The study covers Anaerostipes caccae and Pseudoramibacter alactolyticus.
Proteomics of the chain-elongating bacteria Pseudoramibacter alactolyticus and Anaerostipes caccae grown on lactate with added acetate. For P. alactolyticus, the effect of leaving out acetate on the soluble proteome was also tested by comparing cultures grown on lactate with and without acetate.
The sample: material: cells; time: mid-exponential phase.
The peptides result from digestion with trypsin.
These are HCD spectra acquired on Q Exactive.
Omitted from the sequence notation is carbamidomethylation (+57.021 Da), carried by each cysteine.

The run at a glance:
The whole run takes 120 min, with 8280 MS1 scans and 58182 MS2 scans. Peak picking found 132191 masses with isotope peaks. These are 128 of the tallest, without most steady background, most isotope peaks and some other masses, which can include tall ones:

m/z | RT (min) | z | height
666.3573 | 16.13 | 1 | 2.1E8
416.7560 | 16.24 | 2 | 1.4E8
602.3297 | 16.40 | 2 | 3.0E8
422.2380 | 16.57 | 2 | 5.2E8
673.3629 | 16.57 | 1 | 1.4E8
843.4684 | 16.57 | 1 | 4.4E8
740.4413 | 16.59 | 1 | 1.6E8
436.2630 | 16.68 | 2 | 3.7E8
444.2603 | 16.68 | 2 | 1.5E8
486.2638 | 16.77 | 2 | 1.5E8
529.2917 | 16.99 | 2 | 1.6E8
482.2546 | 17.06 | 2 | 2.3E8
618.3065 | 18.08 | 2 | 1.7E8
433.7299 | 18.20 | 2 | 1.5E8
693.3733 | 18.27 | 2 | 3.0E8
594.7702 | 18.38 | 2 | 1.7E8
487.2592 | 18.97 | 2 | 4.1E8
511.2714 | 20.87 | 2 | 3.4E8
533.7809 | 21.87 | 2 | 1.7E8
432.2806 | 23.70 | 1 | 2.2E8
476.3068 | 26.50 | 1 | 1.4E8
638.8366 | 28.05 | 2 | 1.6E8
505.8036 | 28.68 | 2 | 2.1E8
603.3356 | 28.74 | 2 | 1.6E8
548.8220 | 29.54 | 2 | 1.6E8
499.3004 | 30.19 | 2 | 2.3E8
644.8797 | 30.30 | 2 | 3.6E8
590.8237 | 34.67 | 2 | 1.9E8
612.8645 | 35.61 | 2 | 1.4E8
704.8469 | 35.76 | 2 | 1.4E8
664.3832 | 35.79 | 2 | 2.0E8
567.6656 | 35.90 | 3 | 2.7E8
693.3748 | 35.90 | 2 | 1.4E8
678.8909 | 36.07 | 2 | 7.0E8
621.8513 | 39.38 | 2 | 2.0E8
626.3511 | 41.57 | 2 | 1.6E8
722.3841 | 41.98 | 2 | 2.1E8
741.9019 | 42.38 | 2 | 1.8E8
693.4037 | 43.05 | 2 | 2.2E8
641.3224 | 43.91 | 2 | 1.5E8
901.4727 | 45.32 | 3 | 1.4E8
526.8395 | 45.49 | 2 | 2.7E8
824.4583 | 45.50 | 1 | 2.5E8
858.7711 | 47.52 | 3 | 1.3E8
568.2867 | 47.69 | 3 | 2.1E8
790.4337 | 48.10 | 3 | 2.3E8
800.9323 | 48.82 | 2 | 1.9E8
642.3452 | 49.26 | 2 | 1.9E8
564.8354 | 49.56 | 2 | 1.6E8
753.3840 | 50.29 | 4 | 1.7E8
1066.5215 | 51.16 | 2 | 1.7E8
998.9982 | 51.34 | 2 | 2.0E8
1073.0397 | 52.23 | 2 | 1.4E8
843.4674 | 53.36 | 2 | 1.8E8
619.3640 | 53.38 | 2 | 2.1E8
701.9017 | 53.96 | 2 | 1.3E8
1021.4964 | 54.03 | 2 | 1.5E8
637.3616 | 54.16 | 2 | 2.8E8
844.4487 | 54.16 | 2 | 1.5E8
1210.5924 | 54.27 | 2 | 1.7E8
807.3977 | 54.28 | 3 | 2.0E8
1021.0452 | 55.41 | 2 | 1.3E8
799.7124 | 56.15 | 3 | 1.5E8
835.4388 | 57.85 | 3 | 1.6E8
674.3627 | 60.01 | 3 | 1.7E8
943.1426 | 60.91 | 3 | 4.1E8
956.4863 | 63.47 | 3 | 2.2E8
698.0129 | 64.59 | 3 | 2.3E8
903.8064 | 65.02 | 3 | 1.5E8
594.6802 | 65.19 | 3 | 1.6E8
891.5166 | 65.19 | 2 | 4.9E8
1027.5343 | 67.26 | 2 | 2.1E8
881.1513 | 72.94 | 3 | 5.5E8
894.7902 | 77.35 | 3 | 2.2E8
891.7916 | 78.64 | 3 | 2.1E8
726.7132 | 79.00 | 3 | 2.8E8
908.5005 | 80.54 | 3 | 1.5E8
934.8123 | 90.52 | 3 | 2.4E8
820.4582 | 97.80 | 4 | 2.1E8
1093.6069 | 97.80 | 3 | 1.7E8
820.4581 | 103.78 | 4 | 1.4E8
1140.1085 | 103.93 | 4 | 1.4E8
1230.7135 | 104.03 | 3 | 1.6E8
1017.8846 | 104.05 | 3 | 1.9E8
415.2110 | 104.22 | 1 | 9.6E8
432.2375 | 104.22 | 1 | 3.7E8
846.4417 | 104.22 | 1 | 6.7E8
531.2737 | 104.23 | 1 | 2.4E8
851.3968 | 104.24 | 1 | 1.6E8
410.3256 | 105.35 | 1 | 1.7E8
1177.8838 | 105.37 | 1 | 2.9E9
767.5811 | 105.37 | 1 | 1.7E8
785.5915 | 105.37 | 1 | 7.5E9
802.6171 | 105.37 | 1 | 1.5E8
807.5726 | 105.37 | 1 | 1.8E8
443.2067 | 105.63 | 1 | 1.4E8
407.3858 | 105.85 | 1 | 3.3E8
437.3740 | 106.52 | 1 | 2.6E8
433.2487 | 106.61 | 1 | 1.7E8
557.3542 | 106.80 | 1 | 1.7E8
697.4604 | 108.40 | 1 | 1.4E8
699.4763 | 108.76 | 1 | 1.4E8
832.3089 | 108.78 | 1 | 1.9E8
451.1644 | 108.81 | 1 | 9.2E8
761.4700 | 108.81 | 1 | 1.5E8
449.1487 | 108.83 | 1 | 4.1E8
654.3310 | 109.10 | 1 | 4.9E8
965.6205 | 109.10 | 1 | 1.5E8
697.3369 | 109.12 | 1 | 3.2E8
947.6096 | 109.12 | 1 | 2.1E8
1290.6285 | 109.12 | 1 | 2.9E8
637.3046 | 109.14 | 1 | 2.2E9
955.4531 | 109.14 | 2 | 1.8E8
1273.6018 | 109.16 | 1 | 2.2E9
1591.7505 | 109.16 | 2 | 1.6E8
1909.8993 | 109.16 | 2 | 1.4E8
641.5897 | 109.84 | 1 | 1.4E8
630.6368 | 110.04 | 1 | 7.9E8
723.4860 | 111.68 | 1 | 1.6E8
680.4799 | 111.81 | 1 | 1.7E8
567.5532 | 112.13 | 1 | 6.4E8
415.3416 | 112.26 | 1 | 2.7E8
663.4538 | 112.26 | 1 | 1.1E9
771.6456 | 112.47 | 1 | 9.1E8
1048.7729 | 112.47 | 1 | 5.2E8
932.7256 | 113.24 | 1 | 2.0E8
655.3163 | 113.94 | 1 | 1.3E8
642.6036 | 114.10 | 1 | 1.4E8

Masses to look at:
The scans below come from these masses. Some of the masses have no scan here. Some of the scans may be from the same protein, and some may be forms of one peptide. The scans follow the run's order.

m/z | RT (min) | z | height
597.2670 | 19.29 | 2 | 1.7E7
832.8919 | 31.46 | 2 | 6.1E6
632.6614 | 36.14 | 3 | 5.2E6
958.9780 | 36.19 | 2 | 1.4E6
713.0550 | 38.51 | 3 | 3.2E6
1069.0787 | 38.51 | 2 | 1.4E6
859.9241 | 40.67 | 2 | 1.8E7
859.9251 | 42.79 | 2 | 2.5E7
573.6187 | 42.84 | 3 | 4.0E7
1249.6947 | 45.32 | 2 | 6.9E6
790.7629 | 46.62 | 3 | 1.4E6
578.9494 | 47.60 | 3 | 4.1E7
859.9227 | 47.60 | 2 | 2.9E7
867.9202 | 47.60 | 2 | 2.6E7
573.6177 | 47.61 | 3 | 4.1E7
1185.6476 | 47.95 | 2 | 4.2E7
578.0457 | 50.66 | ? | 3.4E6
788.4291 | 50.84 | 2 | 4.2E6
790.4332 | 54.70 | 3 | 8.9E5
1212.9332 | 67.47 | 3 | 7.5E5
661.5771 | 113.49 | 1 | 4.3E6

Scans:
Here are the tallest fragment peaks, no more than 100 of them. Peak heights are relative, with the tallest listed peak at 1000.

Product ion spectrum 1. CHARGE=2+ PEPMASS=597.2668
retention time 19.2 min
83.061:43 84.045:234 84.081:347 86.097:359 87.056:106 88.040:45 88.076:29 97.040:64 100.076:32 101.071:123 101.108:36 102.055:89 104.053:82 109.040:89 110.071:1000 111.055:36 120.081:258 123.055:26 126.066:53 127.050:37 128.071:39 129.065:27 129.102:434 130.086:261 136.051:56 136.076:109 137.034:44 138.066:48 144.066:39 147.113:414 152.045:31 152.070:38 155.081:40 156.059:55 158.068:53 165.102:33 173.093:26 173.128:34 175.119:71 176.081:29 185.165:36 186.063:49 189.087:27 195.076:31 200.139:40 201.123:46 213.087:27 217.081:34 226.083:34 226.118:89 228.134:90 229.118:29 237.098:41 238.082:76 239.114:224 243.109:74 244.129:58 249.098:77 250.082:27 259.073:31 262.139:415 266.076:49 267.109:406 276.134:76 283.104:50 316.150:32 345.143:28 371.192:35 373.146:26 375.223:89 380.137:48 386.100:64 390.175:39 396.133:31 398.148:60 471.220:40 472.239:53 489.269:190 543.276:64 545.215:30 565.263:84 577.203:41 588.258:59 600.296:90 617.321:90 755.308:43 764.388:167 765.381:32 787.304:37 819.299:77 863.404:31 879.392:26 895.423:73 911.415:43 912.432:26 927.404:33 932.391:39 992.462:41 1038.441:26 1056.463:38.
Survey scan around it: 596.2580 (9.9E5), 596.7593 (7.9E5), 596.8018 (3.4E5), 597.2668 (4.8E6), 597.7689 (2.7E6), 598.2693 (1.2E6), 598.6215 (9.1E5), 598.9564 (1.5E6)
Identified fragments: [(147.113, "y1"), (262.139, "y2"), (375.223, "y3"), (489.269, "y4"), (617.321, "y5"), (764.388, "y6"), (1056.463, "y8"), (267.109, "b2"), (577.203, "b4"), (819.299, "b6"), (932.391, "b7"), (129.102, "y1-H2O"), (130.086, "y1-NH3"), (244.129, "y2-H2O"), (472.239, "y4-NH3"), (600.296, "y5-NH3"), (1038.441, "y8-H2O"), (249.098, "b2-H2O"), (239.114, "a2"), (588.258, "precursor-H2O(2+)"), (200.139, "int(NL-CO)"), (201.123, "int(LD-CO)"), (228.134, "int(NL)"), (229.118, "int(LD)"), (243.109, "int(QN)"), (276.134, "int(FQ)"), (390.175, "int(FQN)"), (471.220, "int(QNLD)"), (84.045, "imm E-H2O"), (84.081, "imm K-NH3"), (86.097, "imm L/I"), (87.056, "imm N"), (88.040, "imm D"), (101.071, "imm Q"), (101.108, "imm K"), (102.055, "imm E"), (104.053, "imm M"), (110.071, "imm H"), (120.081, "imm F")]
Proposed peptides:
* HEM(+31.99)FQNLDK | likely

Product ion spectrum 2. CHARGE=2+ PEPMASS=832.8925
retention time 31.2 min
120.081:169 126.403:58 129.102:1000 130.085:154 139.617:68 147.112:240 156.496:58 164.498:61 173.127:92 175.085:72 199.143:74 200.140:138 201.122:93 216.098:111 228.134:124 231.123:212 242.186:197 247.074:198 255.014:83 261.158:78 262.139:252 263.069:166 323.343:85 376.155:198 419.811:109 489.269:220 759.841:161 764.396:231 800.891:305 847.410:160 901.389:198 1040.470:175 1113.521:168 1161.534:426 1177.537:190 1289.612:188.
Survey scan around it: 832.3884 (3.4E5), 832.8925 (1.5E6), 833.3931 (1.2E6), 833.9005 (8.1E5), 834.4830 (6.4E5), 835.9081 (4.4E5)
Identified fragments: [(147.112, "y1"), (262.139, "y2"), (489.269, "y4"), (764.396, "y6"), (1161.534, "y9"), (1289.612, "y10"), (263.069, "b2"), (376.155, "b3"), (901.389, "b7"), (759.841, "b12(2+)"), (129.102, "y1-H2O"), (130.085, "y1-NH3"), (800.891, "precursor-CH4SO(2+)"), (120.081, "imm F")]
Proposed peptides:
* M(+15.99)DLKHEMFQNLDK | likely
* MDLKHEM(+15.99)FQNLDK | long shot
These differ only in where the modification sits.

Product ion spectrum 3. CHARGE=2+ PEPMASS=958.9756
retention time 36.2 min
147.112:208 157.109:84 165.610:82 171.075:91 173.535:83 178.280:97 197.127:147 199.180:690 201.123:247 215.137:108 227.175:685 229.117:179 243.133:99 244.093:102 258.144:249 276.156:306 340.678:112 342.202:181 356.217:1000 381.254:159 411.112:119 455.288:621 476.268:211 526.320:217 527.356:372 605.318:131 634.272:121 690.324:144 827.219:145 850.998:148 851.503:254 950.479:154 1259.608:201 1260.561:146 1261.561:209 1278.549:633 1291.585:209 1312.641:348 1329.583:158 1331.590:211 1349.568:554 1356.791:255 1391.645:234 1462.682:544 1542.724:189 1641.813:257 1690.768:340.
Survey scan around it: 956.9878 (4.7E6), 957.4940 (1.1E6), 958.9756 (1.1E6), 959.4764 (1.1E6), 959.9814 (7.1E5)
Identified fragments: [(147.112, "y1"), (276.156, "y2"), (476.268, "y4"), (605.318, "y5"), (1278.549, "y11"), (1349.568, "y12"), (1462.682, "y13"), (1690.768, "y15"), (227.175, "b2"), (356.217, "b3"), (455.288, "b4"), (1312.641, "b12"), (1542.724, "b14"), (1641.813, "b15"), (258.144, "y2-H2O"), (1260.561, "y11-H2O"), (1331.590, "y12-H2O"), (199.180, "a2"), (950.479, "precursor-NH3(2+)"), (201.123, "int(TV)"), (215.137, "int(IE-CO)"), (229.117, "int(EV)"), (243.133, "int(IE)"), (342.202, "int(IEV)"), (1261.561, "y11-H2O 13C")]
Proposed peptides:
* LIEVIAGYNTTDETVEK with a sodium ion in place of a proton (+21.982 Da); the site is not settled | very likely

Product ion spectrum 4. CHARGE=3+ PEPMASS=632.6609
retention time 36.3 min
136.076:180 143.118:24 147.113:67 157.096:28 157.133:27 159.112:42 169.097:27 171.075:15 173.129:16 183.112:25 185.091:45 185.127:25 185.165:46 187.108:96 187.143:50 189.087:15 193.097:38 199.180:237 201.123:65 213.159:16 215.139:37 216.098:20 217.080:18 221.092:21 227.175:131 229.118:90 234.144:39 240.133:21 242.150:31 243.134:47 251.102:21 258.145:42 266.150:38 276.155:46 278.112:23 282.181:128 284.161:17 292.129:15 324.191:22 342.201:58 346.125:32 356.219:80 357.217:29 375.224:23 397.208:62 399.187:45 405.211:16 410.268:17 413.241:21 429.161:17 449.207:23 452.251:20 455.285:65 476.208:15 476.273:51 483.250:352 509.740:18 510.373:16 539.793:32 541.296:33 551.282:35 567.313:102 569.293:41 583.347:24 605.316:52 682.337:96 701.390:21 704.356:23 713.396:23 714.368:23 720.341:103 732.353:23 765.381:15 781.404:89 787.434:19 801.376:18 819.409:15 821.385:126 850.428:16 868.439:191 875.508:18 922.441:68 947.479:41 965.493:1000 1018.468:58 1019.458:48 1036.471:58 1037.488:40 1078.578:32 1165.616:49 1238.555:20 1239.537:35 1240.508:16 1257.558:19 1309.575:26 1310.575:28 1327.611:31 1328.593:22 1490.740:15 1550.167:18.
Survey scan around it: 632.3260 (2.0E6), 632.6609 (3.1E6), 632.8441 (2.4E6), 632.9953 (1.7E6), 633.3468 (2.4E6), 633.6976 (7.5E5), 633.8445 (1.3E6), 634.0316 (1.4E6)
Identified fragments: [(147.113, "y1"), (276.155, "y2"), (375.224, "y3"), (476.273, "y4"), (605.316, "y5"), (720.341, "y6"), (821.385, "y7"), (922.441, "y8"), (1036.471, "y9"), (1327.611, "y12"), (227.175, "b2"), (356.219, "b3"), (455.285, "b4"), (258.145, "y2-H2O"), (357.217, "y3-H2O"), (1018.468, "y9-H2O"), (1019.458, "y9-NH3"), (509.740, "y9-H2O(2+)"), (1238.555, "y11-H2O"), (1239.537, "y11-NH3"), (1309.575, "y12-H2O"), (1310.575, "y12-NH3"), (199.180, "a2"), (242.150, "int(IAG)"), (292.129, "int(AGY)"), (324.191, "int(IEV-H2O)"), (342.201, "int(IEV)"), (346.125, "int(TDE)"), (405.211, "int(IAGY)"), (413.241, "int(EVIA)"), (136.076, "imm Y")]
Proposed peptides:
* LIEVIAGYNTTDETVEK via the M+1 peak | near certain

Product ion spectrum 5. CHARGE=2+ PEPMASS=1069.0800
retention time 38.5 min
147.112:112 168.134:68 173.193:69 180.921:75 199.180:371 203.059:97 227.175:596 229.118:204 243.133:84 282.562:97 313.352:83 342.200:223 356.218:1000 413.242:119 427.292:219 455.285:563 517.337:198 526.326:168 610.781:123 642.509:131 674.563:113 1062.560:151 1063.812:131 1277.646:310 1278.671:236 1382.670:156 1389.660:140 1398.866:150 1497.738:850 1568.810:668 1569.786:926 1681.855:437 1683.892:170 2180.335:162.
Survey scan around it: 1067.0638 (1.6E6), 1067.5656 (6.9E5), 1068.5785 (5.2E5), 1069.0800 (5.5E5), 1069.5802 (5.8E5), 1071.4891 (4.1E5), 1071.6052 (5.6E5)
Identified fragments: [(147.112, "y1"), (517.337, "y4"), (1062.560, "y9"), (1277.646, "y11"), (1497.738, "y13"), (1681.855, "y15"), (227.175, "b2"), (356.218, "b3"), (455.285, "b4"), (199.180, "a2"), (427.292, "a4"), (229.118, "int(EV)"), (243.133, "int(IE)"), (342.200, "int(IEV)")]
Proposed peptides:
* LIEVIAGYNTTDETVEKIK via the M+1 peak | near certain

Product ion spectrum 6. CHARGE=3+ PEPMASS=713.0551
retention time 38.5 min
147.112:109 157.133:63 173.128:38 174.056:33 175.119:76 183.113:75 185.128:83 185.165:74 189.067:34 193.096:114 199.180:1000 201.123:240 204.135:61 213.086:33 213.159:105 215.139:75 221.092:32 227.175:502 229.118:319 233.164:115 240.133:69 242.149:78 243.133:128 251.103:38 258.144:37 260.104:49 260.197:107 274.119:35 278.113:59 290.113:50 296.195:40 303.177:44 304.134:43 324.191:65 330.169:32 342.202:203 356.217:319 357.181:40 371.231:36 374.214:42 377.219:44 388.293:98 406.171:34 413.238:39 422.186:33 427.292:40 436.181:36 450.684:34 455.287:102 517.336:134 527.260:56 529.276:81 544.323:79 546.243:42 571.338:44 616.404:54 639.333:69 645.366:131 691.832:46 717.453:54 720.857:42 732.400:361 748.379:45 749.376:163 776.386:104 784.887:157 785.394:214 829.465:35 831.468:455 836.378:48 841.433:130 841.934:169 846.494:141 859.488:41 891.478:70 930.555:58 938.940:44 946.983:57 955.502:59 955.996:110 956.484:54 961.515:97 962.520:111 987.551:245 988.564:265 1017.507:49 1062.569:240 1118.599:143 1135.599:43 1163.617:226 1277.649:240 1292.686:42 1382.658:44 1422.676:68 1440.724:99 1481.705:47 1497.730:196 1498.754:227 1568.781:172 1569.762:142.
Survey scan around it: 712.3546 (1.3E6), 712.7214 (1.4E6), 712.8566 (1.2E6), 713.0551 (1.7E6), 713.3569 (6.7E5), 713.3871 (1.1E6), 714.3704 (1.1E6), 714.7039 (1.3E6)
Identified fragments: [(147.112, "y1"), (260.197, "y2"), (388.293, "y3"), (517.336, "y4"), (616.404, "y5"), (717.453, "y6"), (846.494, "y7"), (961.515, "y8"), (1062.569, "y9"), (1163.617, "y10"), (1277.649, "y11"), (639.333, "y11(2+)"), (1440.724, "y12"), (720.857, "y12(2+)"), (1497.730, "y13"), (749.376, "y13(2+)"), (1568.781, "y14"), (784.887, "y14(2+)"), (841.433, "y15(2+)"), (955.502, "y17(2+)"), (227.175, "b2"), (356.217, "b3"), (455.287, "b4"), (859.488, "b8"), (829.465, "y7-NH3"), (776.386, "y14-NH3(2+)"), (946.983, "y17-NH3(2+)"), (199.180, "a2"), (427.292, "a4"), (157.133, "int(IA-CO)"), (173.128, "int(TV-CO)"), (183.113, "int(TV-H2O)"), (185.128, "int(IA)"), (185.165, "int(VI-CO)"), (193.096, "int(GY-CO)"), (201.123, "int(TV)"), (213.159, "int(VI)"), (215.139, "int(IE-CO)"), (221.092, "int(GY)"), (229.118, "int(EV)"), (240.133, "int(EK-H2O)"), (242.149, "int(IAG)"), (243.133, "int(IE)"), (258.144, "int(EK)"), (278.113, "int(YN)"), (324.191, "int(IEV-H2O)"), (342.202, "int(IEV)"), (371.231, "int(EKI)"), (406.171, "int(AGYN)"), (413.238, "int(EVIA)"), (436.181, "int(GYNT)"), (785.394, "y14(2+) 13C"), (841.934, "y15(2+) 13C"), (955.996, "y17(2+) 13C"), (962.520, "y8 13C")]
Proposed peptides:
* LIEVIAGYNTTDETVEKIK via the M+1 peak | near certain

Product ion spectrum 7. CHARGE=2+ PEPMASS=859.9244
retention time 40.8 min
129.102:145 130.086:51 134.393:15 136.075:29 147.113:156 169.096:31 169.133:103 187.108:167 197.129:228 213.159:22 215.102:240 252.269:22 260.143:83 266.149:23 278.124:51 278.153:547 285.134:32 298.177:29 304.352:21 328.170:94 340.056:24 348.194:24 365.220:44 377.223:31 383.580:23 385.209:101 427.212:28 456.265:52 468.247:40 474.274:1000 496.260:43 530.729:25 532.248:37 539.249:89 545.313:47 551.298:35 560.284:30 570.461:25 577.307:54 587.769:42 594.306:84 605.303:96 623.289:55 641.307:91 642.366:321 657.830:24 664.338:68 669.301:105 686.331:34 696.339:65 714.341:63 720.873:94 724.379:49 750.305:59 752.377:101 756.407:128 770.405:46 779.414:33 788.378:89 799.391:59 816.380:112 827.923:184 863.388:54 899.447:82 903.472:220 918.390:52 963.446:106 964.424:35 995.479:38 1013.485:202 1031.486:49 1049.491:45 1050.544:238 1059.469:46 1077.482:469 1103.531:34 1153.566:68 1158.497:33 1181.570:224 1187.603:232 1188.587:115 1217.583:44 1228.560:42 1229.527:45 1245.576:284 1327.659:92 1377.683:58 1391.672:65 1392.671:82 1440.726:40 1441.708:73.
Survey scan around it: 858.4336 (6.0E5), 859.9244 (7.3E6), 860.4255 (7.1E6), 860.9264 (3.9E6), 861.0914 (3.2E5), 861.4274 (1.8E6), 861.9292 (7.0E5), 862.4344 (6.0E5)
Identified fragments: [(147.113, "y1"), (278.153, "y2"), (377.223, "y3"), (474.274, "y4"), (545.313, "y5"), (642.366, "y6"), (756.407, "y7"), (903.472, "y8"), (1050.544, "y9"), (1187.603, "y10"), (594.306, "y10(2+)"), (1391.672, "y12"), (696.339, "y12(2+)"), (215.102, "b2"), (385.209, "b4"), (532.248, "b5"), (669.301, "b6"), (816.380, "b7"), (963.446, "b8"), (1077.482, "b9"), (539.249, "b9(2+)"), (587.769, "b10(2+)"), (1245.576, "b11"), (623.289, "b11(2+)"), (1441.708, "b13"), (129.102, "y1-H2O"), (130.086, "y1-NH3"), (260.143, "y2-H2O"), (456.265, "y4-H2O"), (1327.659, "y12-CH4SO"), (664.338, "y12-CH4SO(2+)"), (468.247, "b5-CH4SO"), (605.303, "b6-CH4SO"), (752.377, "b7-CH4SO"), (899.447, "b8-CH4SO"), (1013.485, "b9-CH4SO"), (1059.469, "b9-H2O"), (530.729, "b9-NH3(2+)"), (1181.570, "b11-CH4SO"), (1228.560, "b11-NH3"), (187.108, "a2"), (641.307, "a6"), (788.378, "a7"), (1049.491, "a9"), (1217.583, "a11"), (827.923, "precursor-CH4SO(2+)"), (169.096, "int(PA)"), (169.133, "int(PV-CO)"), (197.129, "int(PV)"), (213.159, "int(VI)"), (266.149, "int(PAP)"), (285.134, "int(HF)"), (328.170, "int(PVM)"), (365.220, "int(PAPV)"), (496.260, "int(PAPVM)"), (1392.671, "y12 13C")]
Proposed peptides:
* DVIGM(+15.99)HFFNPAPVMK | near certain

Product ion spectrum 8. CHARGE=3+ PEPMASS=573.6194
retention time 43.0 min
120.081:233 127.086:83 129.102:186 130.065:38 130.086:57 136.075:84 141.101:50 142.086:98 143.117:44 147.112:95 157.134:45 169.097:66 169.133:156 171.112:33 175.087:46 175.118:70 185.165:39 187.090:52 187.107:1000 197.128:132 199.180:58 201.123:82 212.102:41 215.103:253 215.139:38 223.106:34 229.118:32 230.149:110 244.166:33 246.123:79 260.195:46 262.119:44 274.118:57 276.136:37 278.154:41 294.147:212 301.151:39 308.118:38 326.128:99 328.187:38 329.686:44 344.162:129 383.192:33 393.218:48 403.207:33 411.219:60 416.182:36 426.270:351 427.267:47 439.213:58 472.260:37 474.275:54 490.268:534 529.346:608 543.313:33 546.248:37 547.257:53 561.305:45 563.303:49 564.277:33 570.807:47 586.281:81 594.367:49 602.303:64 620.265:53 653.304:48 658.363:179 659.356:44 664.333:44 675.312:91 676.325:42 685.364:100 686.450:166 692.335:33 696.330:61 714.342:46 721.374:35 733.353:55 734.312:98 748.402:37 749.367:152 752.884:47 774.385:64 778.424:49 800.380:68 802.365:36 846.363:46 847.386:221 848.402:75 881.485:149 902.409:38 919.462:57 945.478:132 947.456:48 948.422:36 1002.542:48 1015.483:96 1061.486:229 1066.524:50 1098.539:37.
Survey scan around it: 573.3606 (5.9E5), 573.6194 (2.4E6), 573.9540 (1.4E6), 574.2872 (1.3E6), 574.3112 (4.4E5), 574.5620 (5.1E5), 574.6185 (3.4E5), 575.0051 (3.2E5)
The same neutral mass as scan 7, at another charge, but 2 min later. A modification may sit on another residue here, which would move the fragments between the two sites. Shared peaks include that scan's b2, y1 and y12(2+).
Identified fragments: [(147.112, "y1"), (294.147, "y2"), (393.218, "y3"), (490.268, "y4"), (561.305, "y5"), (658.363, "y6"), (329.686, "y6(2+)"), (919.462, "y8"), (1066.524, "y9"), (602.303, "y10(2+)"), (696.330, "y12(2+)"), (752.884, "y13(2+)"), (215.103, "b2"), (328.187, "b3"), (653.304, "b6"), (800.380, "b7"), (947.456, "b8"), (1061.486, "b9"), (129.102, "y1-H2O"), (130.086, "y1-NH3"), (230.149, "y2-CH4SO"), (276.136, "y2-H2O"), (426.270, "y4-CH4SO"), (472.260, "y4-H2O"), (1002.542, "y9-CH4SO"), (664.333, "y12-CH4SO(2+)"), (187.107, "a2"), (326.128, "int(GMH)"), (344.162, "int(PVM(+15.99))"), (439.213, "int(IGMH)"), (546.248, "int(HFFN)"), (120.081, "imm F")]
Proposed peptides:
* DVIGMHFFNPAPVM(+15.99)K | near certain

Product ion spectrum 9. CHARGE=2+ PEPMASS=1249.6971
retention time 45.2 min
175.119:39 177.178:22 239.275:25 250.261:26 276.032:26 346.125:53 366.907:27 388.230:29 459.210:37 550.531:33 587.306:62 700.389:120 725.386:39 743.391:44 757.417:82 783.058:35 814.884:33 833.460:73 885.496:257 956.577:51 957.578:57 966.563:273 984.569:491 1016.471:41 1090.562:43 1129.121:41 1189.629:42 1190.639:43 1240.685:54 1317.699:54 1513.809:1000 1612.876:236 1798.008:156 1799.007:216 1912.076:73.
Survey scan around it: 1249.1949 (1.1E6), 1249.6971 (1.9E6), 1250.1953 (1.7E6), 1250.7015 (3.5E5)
Identified fragments: [(175.119, "y1"), (388.230, "y3"), (833.460, "y8"), (1090.562, "y10"), (1189.629, "y11"), (1317.699, "y12"), (1513.809, "y14"), (1612.876, "y15"), (1798.008, "y17"), (587.306, "b5"), (700.389, "b6"), (757.417, "b7"), (885.496, "b8"), (984.569, "b9"), (966.563, "b9-H2O"), (956.577, "a9"), (1240.685, "precursor-NH3(2+)"), (346.125, "int(SEE)"), (459.210, "int(ISEE)"), (957.578, "a9 13C"), (1190.639, "y11 13C"), (1799.007, "y17 13C")]
Proposed peptides:
* KISEEIGKVPVQVQEAAGFVVNR via the M+1 peak | near certain

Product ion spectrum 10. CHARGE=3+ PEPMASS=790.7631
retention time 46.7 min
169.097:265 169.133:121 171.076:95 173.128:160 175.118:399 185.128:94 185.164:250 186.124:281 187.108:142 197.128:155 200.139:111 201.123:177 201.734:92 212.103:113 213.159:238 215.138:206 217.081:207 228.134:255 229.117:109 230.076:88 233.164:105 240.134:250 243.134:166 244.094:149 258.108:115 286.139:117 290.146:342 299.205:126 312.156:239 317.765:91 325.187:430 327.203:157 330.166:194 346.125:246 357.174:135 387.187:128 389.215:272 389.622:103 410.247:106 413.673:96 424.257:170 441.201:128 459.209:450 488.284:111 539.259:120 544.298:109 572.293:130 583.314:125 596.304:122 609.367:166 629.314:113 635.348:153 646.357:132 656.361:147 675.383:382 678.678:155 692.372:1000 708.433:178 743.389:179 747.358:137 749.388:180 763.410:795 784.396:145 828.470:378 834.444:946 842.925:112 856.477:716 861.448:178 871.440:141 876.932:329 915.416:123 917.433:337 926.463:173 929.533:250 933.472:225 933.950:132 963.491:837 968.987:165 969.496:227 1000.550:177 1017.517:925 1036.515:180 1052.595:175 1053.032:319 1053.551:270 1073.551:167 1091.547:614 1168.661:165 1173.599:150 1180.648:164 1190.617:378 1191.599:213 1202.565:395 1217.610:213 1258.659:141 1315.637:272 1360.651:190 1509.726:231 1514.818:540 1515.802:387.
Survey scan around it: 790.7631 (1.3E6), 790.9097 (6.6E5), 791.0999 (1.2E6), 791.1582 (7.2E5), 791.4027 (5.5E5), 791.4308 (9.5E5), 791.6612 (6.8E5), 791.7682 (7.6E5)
Identified fragments: [(175.118, "y1"), (290.146, "y2"), (389.215, "y3"), (488.284, "y4"), (635.348, "y5"), (692.372, "y6"), (763.410, "y7"), (834.444, "y8"), (963.491, "y9"), (1091.547, "y10"), (1190.617, "y11"), (201.123, "b2"), (330.166, "b3"), (459.209, "b4"), (572.293, "b5"), (629.314, "b6"), (856.477, "b8"), (1052.595, "b10"), (1180.648, "b11"), (1173.599, "y11-NH3"), (749.388, "y14-NH3(2+)"), (312.156, "b3-H2O"), (441.201, "b4-H2O"), (173.128, "a2"), (544.298, "a5"), (169.133, "int(VP-CO)"), (186.124, "int(GK)"), (197.128, "int(VP)"), (200.139, "int(VQ-CO)"), (215.138, "int(EI-CO)"), (217.081, "int(SE)"), (228.134, "int(VQ)"), (243.134, "int(EI)"), (258.108, "int(QE)"), (299.205, "int(IGK)"), (325.187, "int(PVQ)"), (327.203, "int(VQV)"), (346.125, "int(SEE)"), (357.174, "int(VQE)"), (424.257, "int(VPVQ)")]
Proposed peptides:
* ISEEIGKVPVQVQEAAGFVVN(+0.98)R | near certain

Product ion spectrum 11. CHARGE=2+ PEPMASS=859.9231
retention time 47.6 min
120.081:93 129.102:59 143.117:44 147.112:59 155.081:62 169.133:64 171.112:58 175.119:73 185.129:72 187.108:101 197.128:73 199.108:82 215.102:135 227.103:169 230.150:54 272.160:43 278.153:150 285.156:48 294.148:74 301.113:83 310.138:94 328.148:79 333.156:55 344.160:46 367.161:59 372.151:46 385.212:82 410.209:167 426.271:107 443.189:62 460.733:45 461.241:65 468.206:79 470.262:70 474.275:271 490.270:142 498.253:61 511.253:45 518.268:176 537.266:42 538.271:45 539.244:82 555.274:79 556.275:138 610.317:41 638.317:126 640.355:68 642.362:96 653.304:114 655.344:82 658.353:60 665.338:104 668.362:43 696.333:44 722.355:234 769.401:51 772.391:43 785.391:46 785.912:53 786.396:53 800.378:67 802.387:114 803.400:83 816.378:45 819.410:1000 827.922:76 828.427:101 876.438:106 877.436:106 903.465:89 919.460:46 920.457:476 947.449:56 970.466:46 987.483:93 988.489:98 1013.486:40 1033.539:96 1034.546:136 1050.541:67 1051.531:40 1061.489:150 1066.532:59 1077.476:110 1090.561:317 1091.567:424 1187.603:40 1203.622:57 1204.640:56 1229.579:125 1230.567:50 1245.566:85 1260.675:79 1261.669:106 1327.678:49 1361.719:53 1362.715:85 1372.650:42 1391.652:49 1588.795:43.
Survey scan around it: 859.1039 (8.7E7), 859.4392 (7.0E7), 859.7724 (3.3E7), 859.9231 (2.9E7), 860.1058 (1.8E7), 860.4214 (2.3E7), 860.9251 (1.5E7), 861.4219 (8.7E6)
The same precursor as scan 7, but 7 min later. A modification may sit on another residue here, which would move the fragments between the two sites. Recurring here: that scan's b2, b4, y1, y12 and y12(2+).
Identified fragments: [(147.112, "y1"), (294.148, "y2"), (490.270, "y4"), (658.353, "y6"), (772.391, "y7"), (919.460, "y8"), (1066.532, "y9"), (1203.622, "y10"), (1391.652, "y12"), (696.333, "y12(2+)"), (215.102, "b2"), (385.212, "b4"), (653.304, "b6"), (800.378, "b7"), (947.449, "b8"), (1061.489, "b9"), (1229.579, "b11"), (129.102, "y1-H2O"), (230.150, "y2-CH4SO"), (426.271, "y4-CH4SO"), (187.108, "a2"), (827.922, "precursor-CH4SO(2+)"), (120.081, "imm F"), (828.427, "precursor-CH4SO(2+) 13C")]
Proposed peptides:
* DVIGMHFFNPAPVM(+15.99)K | very likely
* DVIGM(+15.99)HFFNPAPVMK | long shot
These differ only in where the modification sits.

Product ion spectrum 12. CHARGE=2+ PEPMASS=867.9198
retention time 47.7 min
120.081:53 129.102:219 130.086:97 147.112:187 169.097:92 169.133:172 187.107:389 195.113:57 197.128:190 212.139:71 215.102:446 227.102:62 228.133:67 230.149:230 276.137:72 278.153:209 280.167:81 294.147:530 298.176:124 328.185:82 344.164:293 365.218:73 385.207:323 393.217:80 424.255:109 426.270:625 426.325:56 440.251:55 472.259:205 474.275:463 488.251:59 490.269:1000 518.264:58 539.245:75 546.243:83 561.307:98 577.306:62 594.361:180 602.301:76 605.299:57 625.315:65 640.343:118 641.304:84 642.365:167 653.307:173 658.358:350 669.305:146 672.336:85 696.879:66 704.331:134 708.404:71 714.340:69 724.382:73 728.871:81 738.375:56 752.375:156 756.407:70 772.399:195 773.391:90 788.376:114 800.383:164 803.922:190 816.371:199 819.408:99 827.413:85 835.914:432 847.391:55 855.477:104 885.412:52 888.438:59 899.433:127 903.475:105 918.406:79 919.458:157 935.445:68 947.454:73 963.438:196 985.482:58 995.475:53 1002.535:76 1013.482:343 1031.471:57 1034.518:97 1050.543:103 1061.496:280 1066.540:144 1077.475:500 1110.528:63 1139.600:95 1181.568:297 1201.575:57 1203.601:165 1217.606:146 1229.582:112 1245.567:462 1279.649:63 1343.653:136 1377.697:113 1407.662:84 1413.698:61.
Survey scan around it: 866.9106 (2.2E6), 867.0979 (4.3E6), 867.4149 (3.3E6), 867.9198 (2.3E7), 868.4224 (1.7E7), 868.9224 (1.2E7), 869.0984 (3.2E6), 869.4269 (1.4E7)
Relative to scan 8, this peptide measures about 15.99 Da heavier. Shared peaks include that scan's y2, y3, y4, y5, y6, y8, y9 and y10(2+). Shifted by that mass, divided by the ion's charge: scan 8's b6 to 669.305, b7 to 816.371, b8 to 963.438, b9 to 1077.475, y12(2+) to 704.331.
Identified fragments: [(147.112, "y1"), (294.147, "y2"), (393.217, "y3"), (490.269, "y4"), (561.307, "y5"), (658.358, "y6"), (772.399, "y7"), (919.458, "y8"), (1066.540, "y9"), (1203.601, "y10"), (602.301, "y10(2+)"), (1407.662, "y12"), (704.331, "y12(2+)"), (215.102, "b2"), (328.185, "b3"), (385.207, "b4"), (669.305, "b6"), (816.371, "b7"), (963.438, "b8"), (1077.475, "b9"), (539.245, "b9(2+)"), (1245.567, "b11"), (129.102, "y1-H2O"), (130.086, "y1-NH3"), (230.149, "y2-CH4SO"), (276.137, "y2-H2O"), (426.270, "y4-CH4SO"), (472.259, "y4-H2O"), (594.361, "y6-CH4SO"), (708.404, "y7-CH4SO"), (855.477, "y8-CH4SO"), (1002.535, "y9-CH4SO"), (1139.600, "y10-CH4SO"), (1343.653, "y12-CH4SO"), (605.299, "b6-CH4SO"), (752.375, "b7-CH4SO"), (1013.482, "b9-CH4SO"), (1110.528, "b10-CH4SO"), (1181.568, "b11-CH4SO"), (1377.697, "b13-CH4SO"), (187.107, "a2"), (641.304, "a6"), (788.376, "a7"), (935.445, "a8"), (169.097, "int(PA)"), (169.133, "int(PV-CO)"), (197.128, "int(PV)"), (344.164, "int(PVM(+15.99))"), (365.218, "int(PAPV)"), (546.243, "int(HFFN)"), (120.081, "imm F")]
Proposed peptides:
* DVIGM(+15.99)HFFNPAPVM(+15.99)K | near certain

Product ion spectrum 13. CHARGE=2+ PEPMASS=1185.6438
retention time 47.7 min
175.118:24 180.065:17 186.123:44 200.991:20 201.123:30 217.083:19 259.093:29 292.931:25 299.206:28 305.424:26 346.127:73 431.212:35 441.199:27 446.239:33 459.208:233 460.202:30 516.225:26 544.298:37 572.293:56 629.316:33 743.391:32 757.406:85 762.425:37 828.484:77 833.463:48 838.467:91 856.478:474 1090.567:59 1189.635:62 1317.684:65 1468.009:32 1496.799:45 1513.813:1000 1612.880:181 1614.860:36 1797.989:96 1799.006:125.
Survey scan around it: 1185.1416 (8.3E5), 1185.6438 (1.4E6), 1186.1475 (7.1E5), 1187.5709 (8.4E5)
Identified fragments: [(175.118, "y1"), (762.425, "y7"), (833.463, "y8"), (1090.567, "y10"), (1189.635, "y11"), (1317.684, "y12"), (1513.813, "y14"), (1612.880, "y15"), (1797.989, "y17"), (201.123, "b2"), (459.208, "b4"), (572.293, "b5"), (629.316, "b6"), (757.406, "b7"), (856.478, "b8"), (1496.799, "y14-NH3"), (441.199, "b4-H2O"), (838.467, "b8-H2O"), (431.212, "a4"), (544.298, "a5"), (828.484, "a8"), (186.123, "int(GK)"), (217.083, "int(SE)"), (259.093, "int(EE)"), (299.206, "int(IGK)"), (346.127, "int(SEE)"), (1799.006, "y17 13C")]
Proposed peptides:
* ISEEIGKVPVQVQEAAGFVVNR via the M+1 peak | near certain

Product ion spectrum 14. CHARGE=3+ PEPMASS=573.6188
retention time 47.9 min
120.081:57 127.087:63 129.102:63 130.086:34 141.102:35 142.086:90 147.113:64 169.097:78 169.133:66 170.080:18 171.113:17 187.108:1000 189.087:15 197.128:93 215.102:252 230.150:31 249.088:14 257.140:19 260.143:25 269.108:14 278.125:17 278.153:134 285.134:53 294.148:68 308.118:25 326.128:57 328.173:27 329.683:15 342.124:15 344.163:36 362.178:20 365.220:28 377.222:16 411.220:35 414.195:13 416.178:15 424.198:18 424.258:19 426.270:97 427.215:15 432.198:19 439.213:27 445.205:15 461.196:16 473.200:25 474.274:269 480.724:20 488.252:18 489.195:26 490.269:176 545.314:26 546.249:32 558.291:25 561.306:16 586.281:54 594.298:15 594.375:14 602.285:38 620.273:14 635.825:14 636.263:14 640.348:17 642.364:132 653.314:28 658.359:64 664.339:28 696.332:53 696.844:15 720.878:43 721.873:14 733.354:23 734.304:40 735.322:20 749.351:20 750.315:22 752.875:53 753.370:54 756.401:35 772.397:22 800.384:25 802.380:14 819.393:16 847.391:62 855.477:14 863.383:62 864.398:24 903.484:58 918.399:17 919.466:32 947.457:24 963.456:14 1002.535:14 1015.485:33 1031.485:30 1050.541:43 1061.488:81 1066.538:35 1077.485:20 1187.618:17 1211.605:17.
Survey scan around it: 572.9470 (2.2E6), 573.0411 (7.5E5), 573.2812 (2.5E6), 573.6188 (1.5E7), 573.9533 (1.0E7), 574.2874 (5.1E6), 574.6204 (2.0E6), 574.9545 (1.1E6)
Same neutral mass as scan 7, at another charge, but 7 min later. A modification may sit on another residue here, which would move the fragments between the two sites. Shared peaks include that scan's b2, y1 and y12(2+).
Identified fragments: [(147.113, "y1"), (294.148, "y2"), (490.269, "y4"), (561.306, "y5"), (658.359, "y6"), (329.683, "y6(2+)"), (772.397, "y7"), (919.466, "y8"), (1066.538, "y9"), (696.332, "y12(2+)"), (752.875, "y13(2+)"), (215.102, "b2"), (1061.488, "b9"), (129.102, "y1-H2O"), (130.086, "y1-NH3"), (230.150, "y2-CH4SO"), (426.270, "y4-CH4SO"), (855.477, "y8-CH4SO"), (1002.535, "y9-CH4SO"), (720.878, "y13-CH4SO(2+)"), (187.108, "a2"), (141.102, "int(PA-CO)"), (169.097, "int(PA)"), (169.133, "int(PV-CO)"), (171.113, "int(IG)"), (197.128, "int(PV)"), (257.140, "int(HF-CO)"), (269.108, "int(MH)"), (285.134, "int(HF)"), (326.128, "int(GMH)"), (344.163, "int(PVM(+15.99))"), (365.220, "int(PAPV)"), (416.178, "int(MHF)"), (439.213, "int(IGMH)"), (473.200, "int(GMHF)"), (546.249, "int(HFFN)"), (120.081, "imm F"), (753.370, "y13(2+) 13C")]
Proposed peptides:
* DVIGMHFFNPAPVM(+15.99)K | likely
* DVIGM(+15.99)HFFNPAPVMK | long shot
These differ only in where the modification sits.

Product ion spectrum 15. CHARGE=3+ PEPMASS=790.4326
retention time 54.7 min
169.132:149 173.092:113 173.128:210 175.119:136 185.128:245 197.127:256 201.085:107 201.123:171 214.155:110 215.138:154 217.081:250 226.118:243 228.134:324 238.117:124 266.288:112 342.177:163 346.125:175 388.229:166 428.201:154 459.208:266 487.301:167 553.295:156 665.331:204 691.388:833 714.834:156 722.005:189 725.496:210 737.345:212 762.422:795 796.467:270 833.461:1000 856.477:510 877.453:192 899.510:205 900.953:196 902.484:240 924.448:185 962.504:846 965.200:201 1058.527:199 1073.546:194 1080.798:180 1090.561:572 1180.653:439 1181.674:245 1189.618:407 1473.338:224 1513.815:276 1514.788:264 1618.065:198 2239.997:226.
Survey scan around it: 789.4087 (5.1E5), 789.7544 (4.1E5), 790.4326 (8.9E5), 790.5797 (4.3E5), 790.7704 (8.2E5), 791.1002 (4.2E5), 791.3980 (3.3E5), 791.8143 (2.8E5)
Against scan 10, the neutral mass is about 0.99 Da lighter. Recurring here: scan 10's b2, b4, b8, b11 and y1. Shifted by that mass: scan 10's y3 to 388.229, y4 to 487.301, y6 to 691.388, y7 to 762.422, y8 to 833.461.
Identified fragments: [(175.119, "y1"), (388.229, "y3"), (487.301, "y4"), (691.388, "y6"), (762.422, "y7"), (833.461, "y8"), (962.504, "y9"), (1090.561, "y10"), (1189.618, "y11"), (1513.815, "y14"), (899.510, "y17(2+)"), (201.123, "b2"), (459.208, "b4"), (856.477, "b8"), (1180.653, "b11"), (1073.546, "y10-NH3"), (173.128, "a2"), (169.132, "int(VP-CO)"), (173.092, "int(EA-CO)"), (197.127, "int(VP)"), (201.085, "int(EA)"), (217.081, "int(SE)"), (228.134, "int(VQ)"), (346.125, "int(SEE)")]
Proposed peptides:
* ISEEIGKVPVQVQEAAGFVVNR | near certain

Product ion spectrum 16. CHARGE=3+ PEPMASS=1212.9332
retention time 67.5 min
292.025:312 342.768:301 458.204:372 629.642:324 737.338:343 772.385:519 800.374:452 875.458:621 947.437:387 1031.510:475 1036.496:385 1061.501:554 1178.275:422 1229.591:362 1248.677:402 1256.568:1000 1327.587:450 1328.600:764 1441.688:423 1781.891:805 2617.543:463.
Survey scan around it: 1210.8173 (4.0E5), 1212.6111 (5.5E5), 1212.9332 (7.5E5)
Compared with scan 8, this peptide measures about 1917.94 Da heavier. Recurring here: scan 8's b7, b8 and b9.
Identified fragments: [(1036.496, "y9"), (1256.568, "y11"), (1327.587, "y12"), (1781.891, "y16"), (800.374, "b7"), (947.437, "b8"), (1061.501, "b9"), (1229.591, "b11"), (772.385, "a7")]
Proposed peptides:
* DVIGMHFFNPAPVM(+15.99)K(+42.01)LIEVIAGYNTTDETVEK | very likely

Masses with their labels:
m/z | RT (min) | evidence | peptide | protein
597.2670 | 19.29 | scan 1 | HEM(+31.99)FQNLDK (uncertain) | 3-hydroxybutyryl-CoA dehydrogenase (E6MHW0), if the peptide is right
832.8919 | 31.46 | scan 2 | M(+15.99)DLKHEMFQNLDK (site uncertain) | 3-hydroxybutyryl-CoA dehydrogenase (E6MHW0)
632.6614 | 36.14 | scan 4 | LIEVIAGYNTTDETVEK via the M+1 peak | 3-hydroxybutyryl-CoA dehydrogenase (E6MHW0)
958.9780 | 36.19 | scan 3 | LIEVIAGYNTTDETVEK, carrying a sodium ion in place of a proton (+21.982 Da) at an undetermined site | 3-hydroxybutyryl-CoA dehydrogenase (E6MHW0)
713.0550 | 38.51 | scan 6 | LIEVIAGYNTTDETVEKIK via the M+1 peak | 3-hydroxybutyryl-CoA dehydrogenase (E6MHW0)
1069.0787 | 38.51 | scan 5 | LIEVIAGYNTTDETVEKIK via the M+1 peak | 3-hydroxybutyryl-CoA dehydrogenase (E6MHW0)
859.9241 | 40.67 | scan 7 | DVIGM(+15.99)HFFNPAPVMK | 3-hydroxybutyryl-CoA dehydrogenase (E6MHW0)
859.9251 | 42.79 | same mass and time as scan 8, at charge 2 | DVIGMHFFNPAPVM(+15.99)K | 3-hydroxybutyryl-CoA dehydrogenase (E6MHW0)
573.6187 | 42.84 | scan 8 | DVIGMHFFNPAPVM(+15.99)K | 3-hydroxybutyryl-CoA dehydrogenase (E6MHW0)
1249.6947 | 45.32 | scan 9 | KISEEIGKVPVQVQEAAGFVVNR via the M+1 peak | 3-hydroxybutyryl-CoA dehydrogenase (E6MHW0)
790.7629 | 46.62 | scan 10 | ISEEIGKVPVQVQEAAGFVVN(+0.98)R | 3-hydroxybutyryl-CoA dehydrogenase (E6MHW0)
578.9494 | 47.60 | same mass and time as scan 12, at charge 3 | DVIGM(+15.99)HFFNPAPVM(+15.99)K | 3-hydroxybutyryl-CoA dehydrogenase (E6MHW0)
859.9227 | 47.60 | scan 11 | DVIGMHFFNPAPVM(+15.99)K (site uncertain) | 3-hydroxybutyryl-CoA dehydrogenase (E6MHW0)
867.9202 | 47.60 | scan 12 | DVIGM(+15.99)HFFNPAPVM(+15.99)K | 3-hydroxybutyryl-CoA dehydrogenase (E6MHW0)
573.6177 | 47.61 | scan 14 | DVIGMHFFNPAPVM(+15.99)K (site uncertain) | 3-hydroxybutyryl-CoA dehydrogenase (E6MHW0)
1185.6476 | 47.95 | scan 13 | ISEEIGKVPVQVQEAAGFVVNR via the M+1 peak | 3-hydroxybutyryl-CoA dehydrogenase (E6MHW0)
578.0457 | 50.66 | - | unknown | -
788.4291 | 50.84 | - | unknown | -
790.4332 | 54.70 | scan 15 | ISEEIGKVPVQVQEAAGFVVNR | 3-hydroxybutyryl-CoA dehydrogenase (E6MHW0)
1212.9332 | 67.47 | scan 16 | DVIGMHFFNPAPVM(+15.99)K(+42.01)LIEVIAGYNTTDETVEK | 3-hydroxybutyryl-CoA dehydrogenase (E6MHW0)
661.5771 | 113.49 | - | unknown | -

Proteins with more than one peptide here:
- Scans 2, 3, 4, 5, 6, 7, 8, 9, 10, 11, 12, 13, 14, 15 and 16: 7 peptides of 3-hydroxybutyryl-CoA dehydrogenase (HMP0721_1665, E6MHW0). These scans cover residues 93-105 and 132-188 of its 281 residues. Scan 1 may belong here too.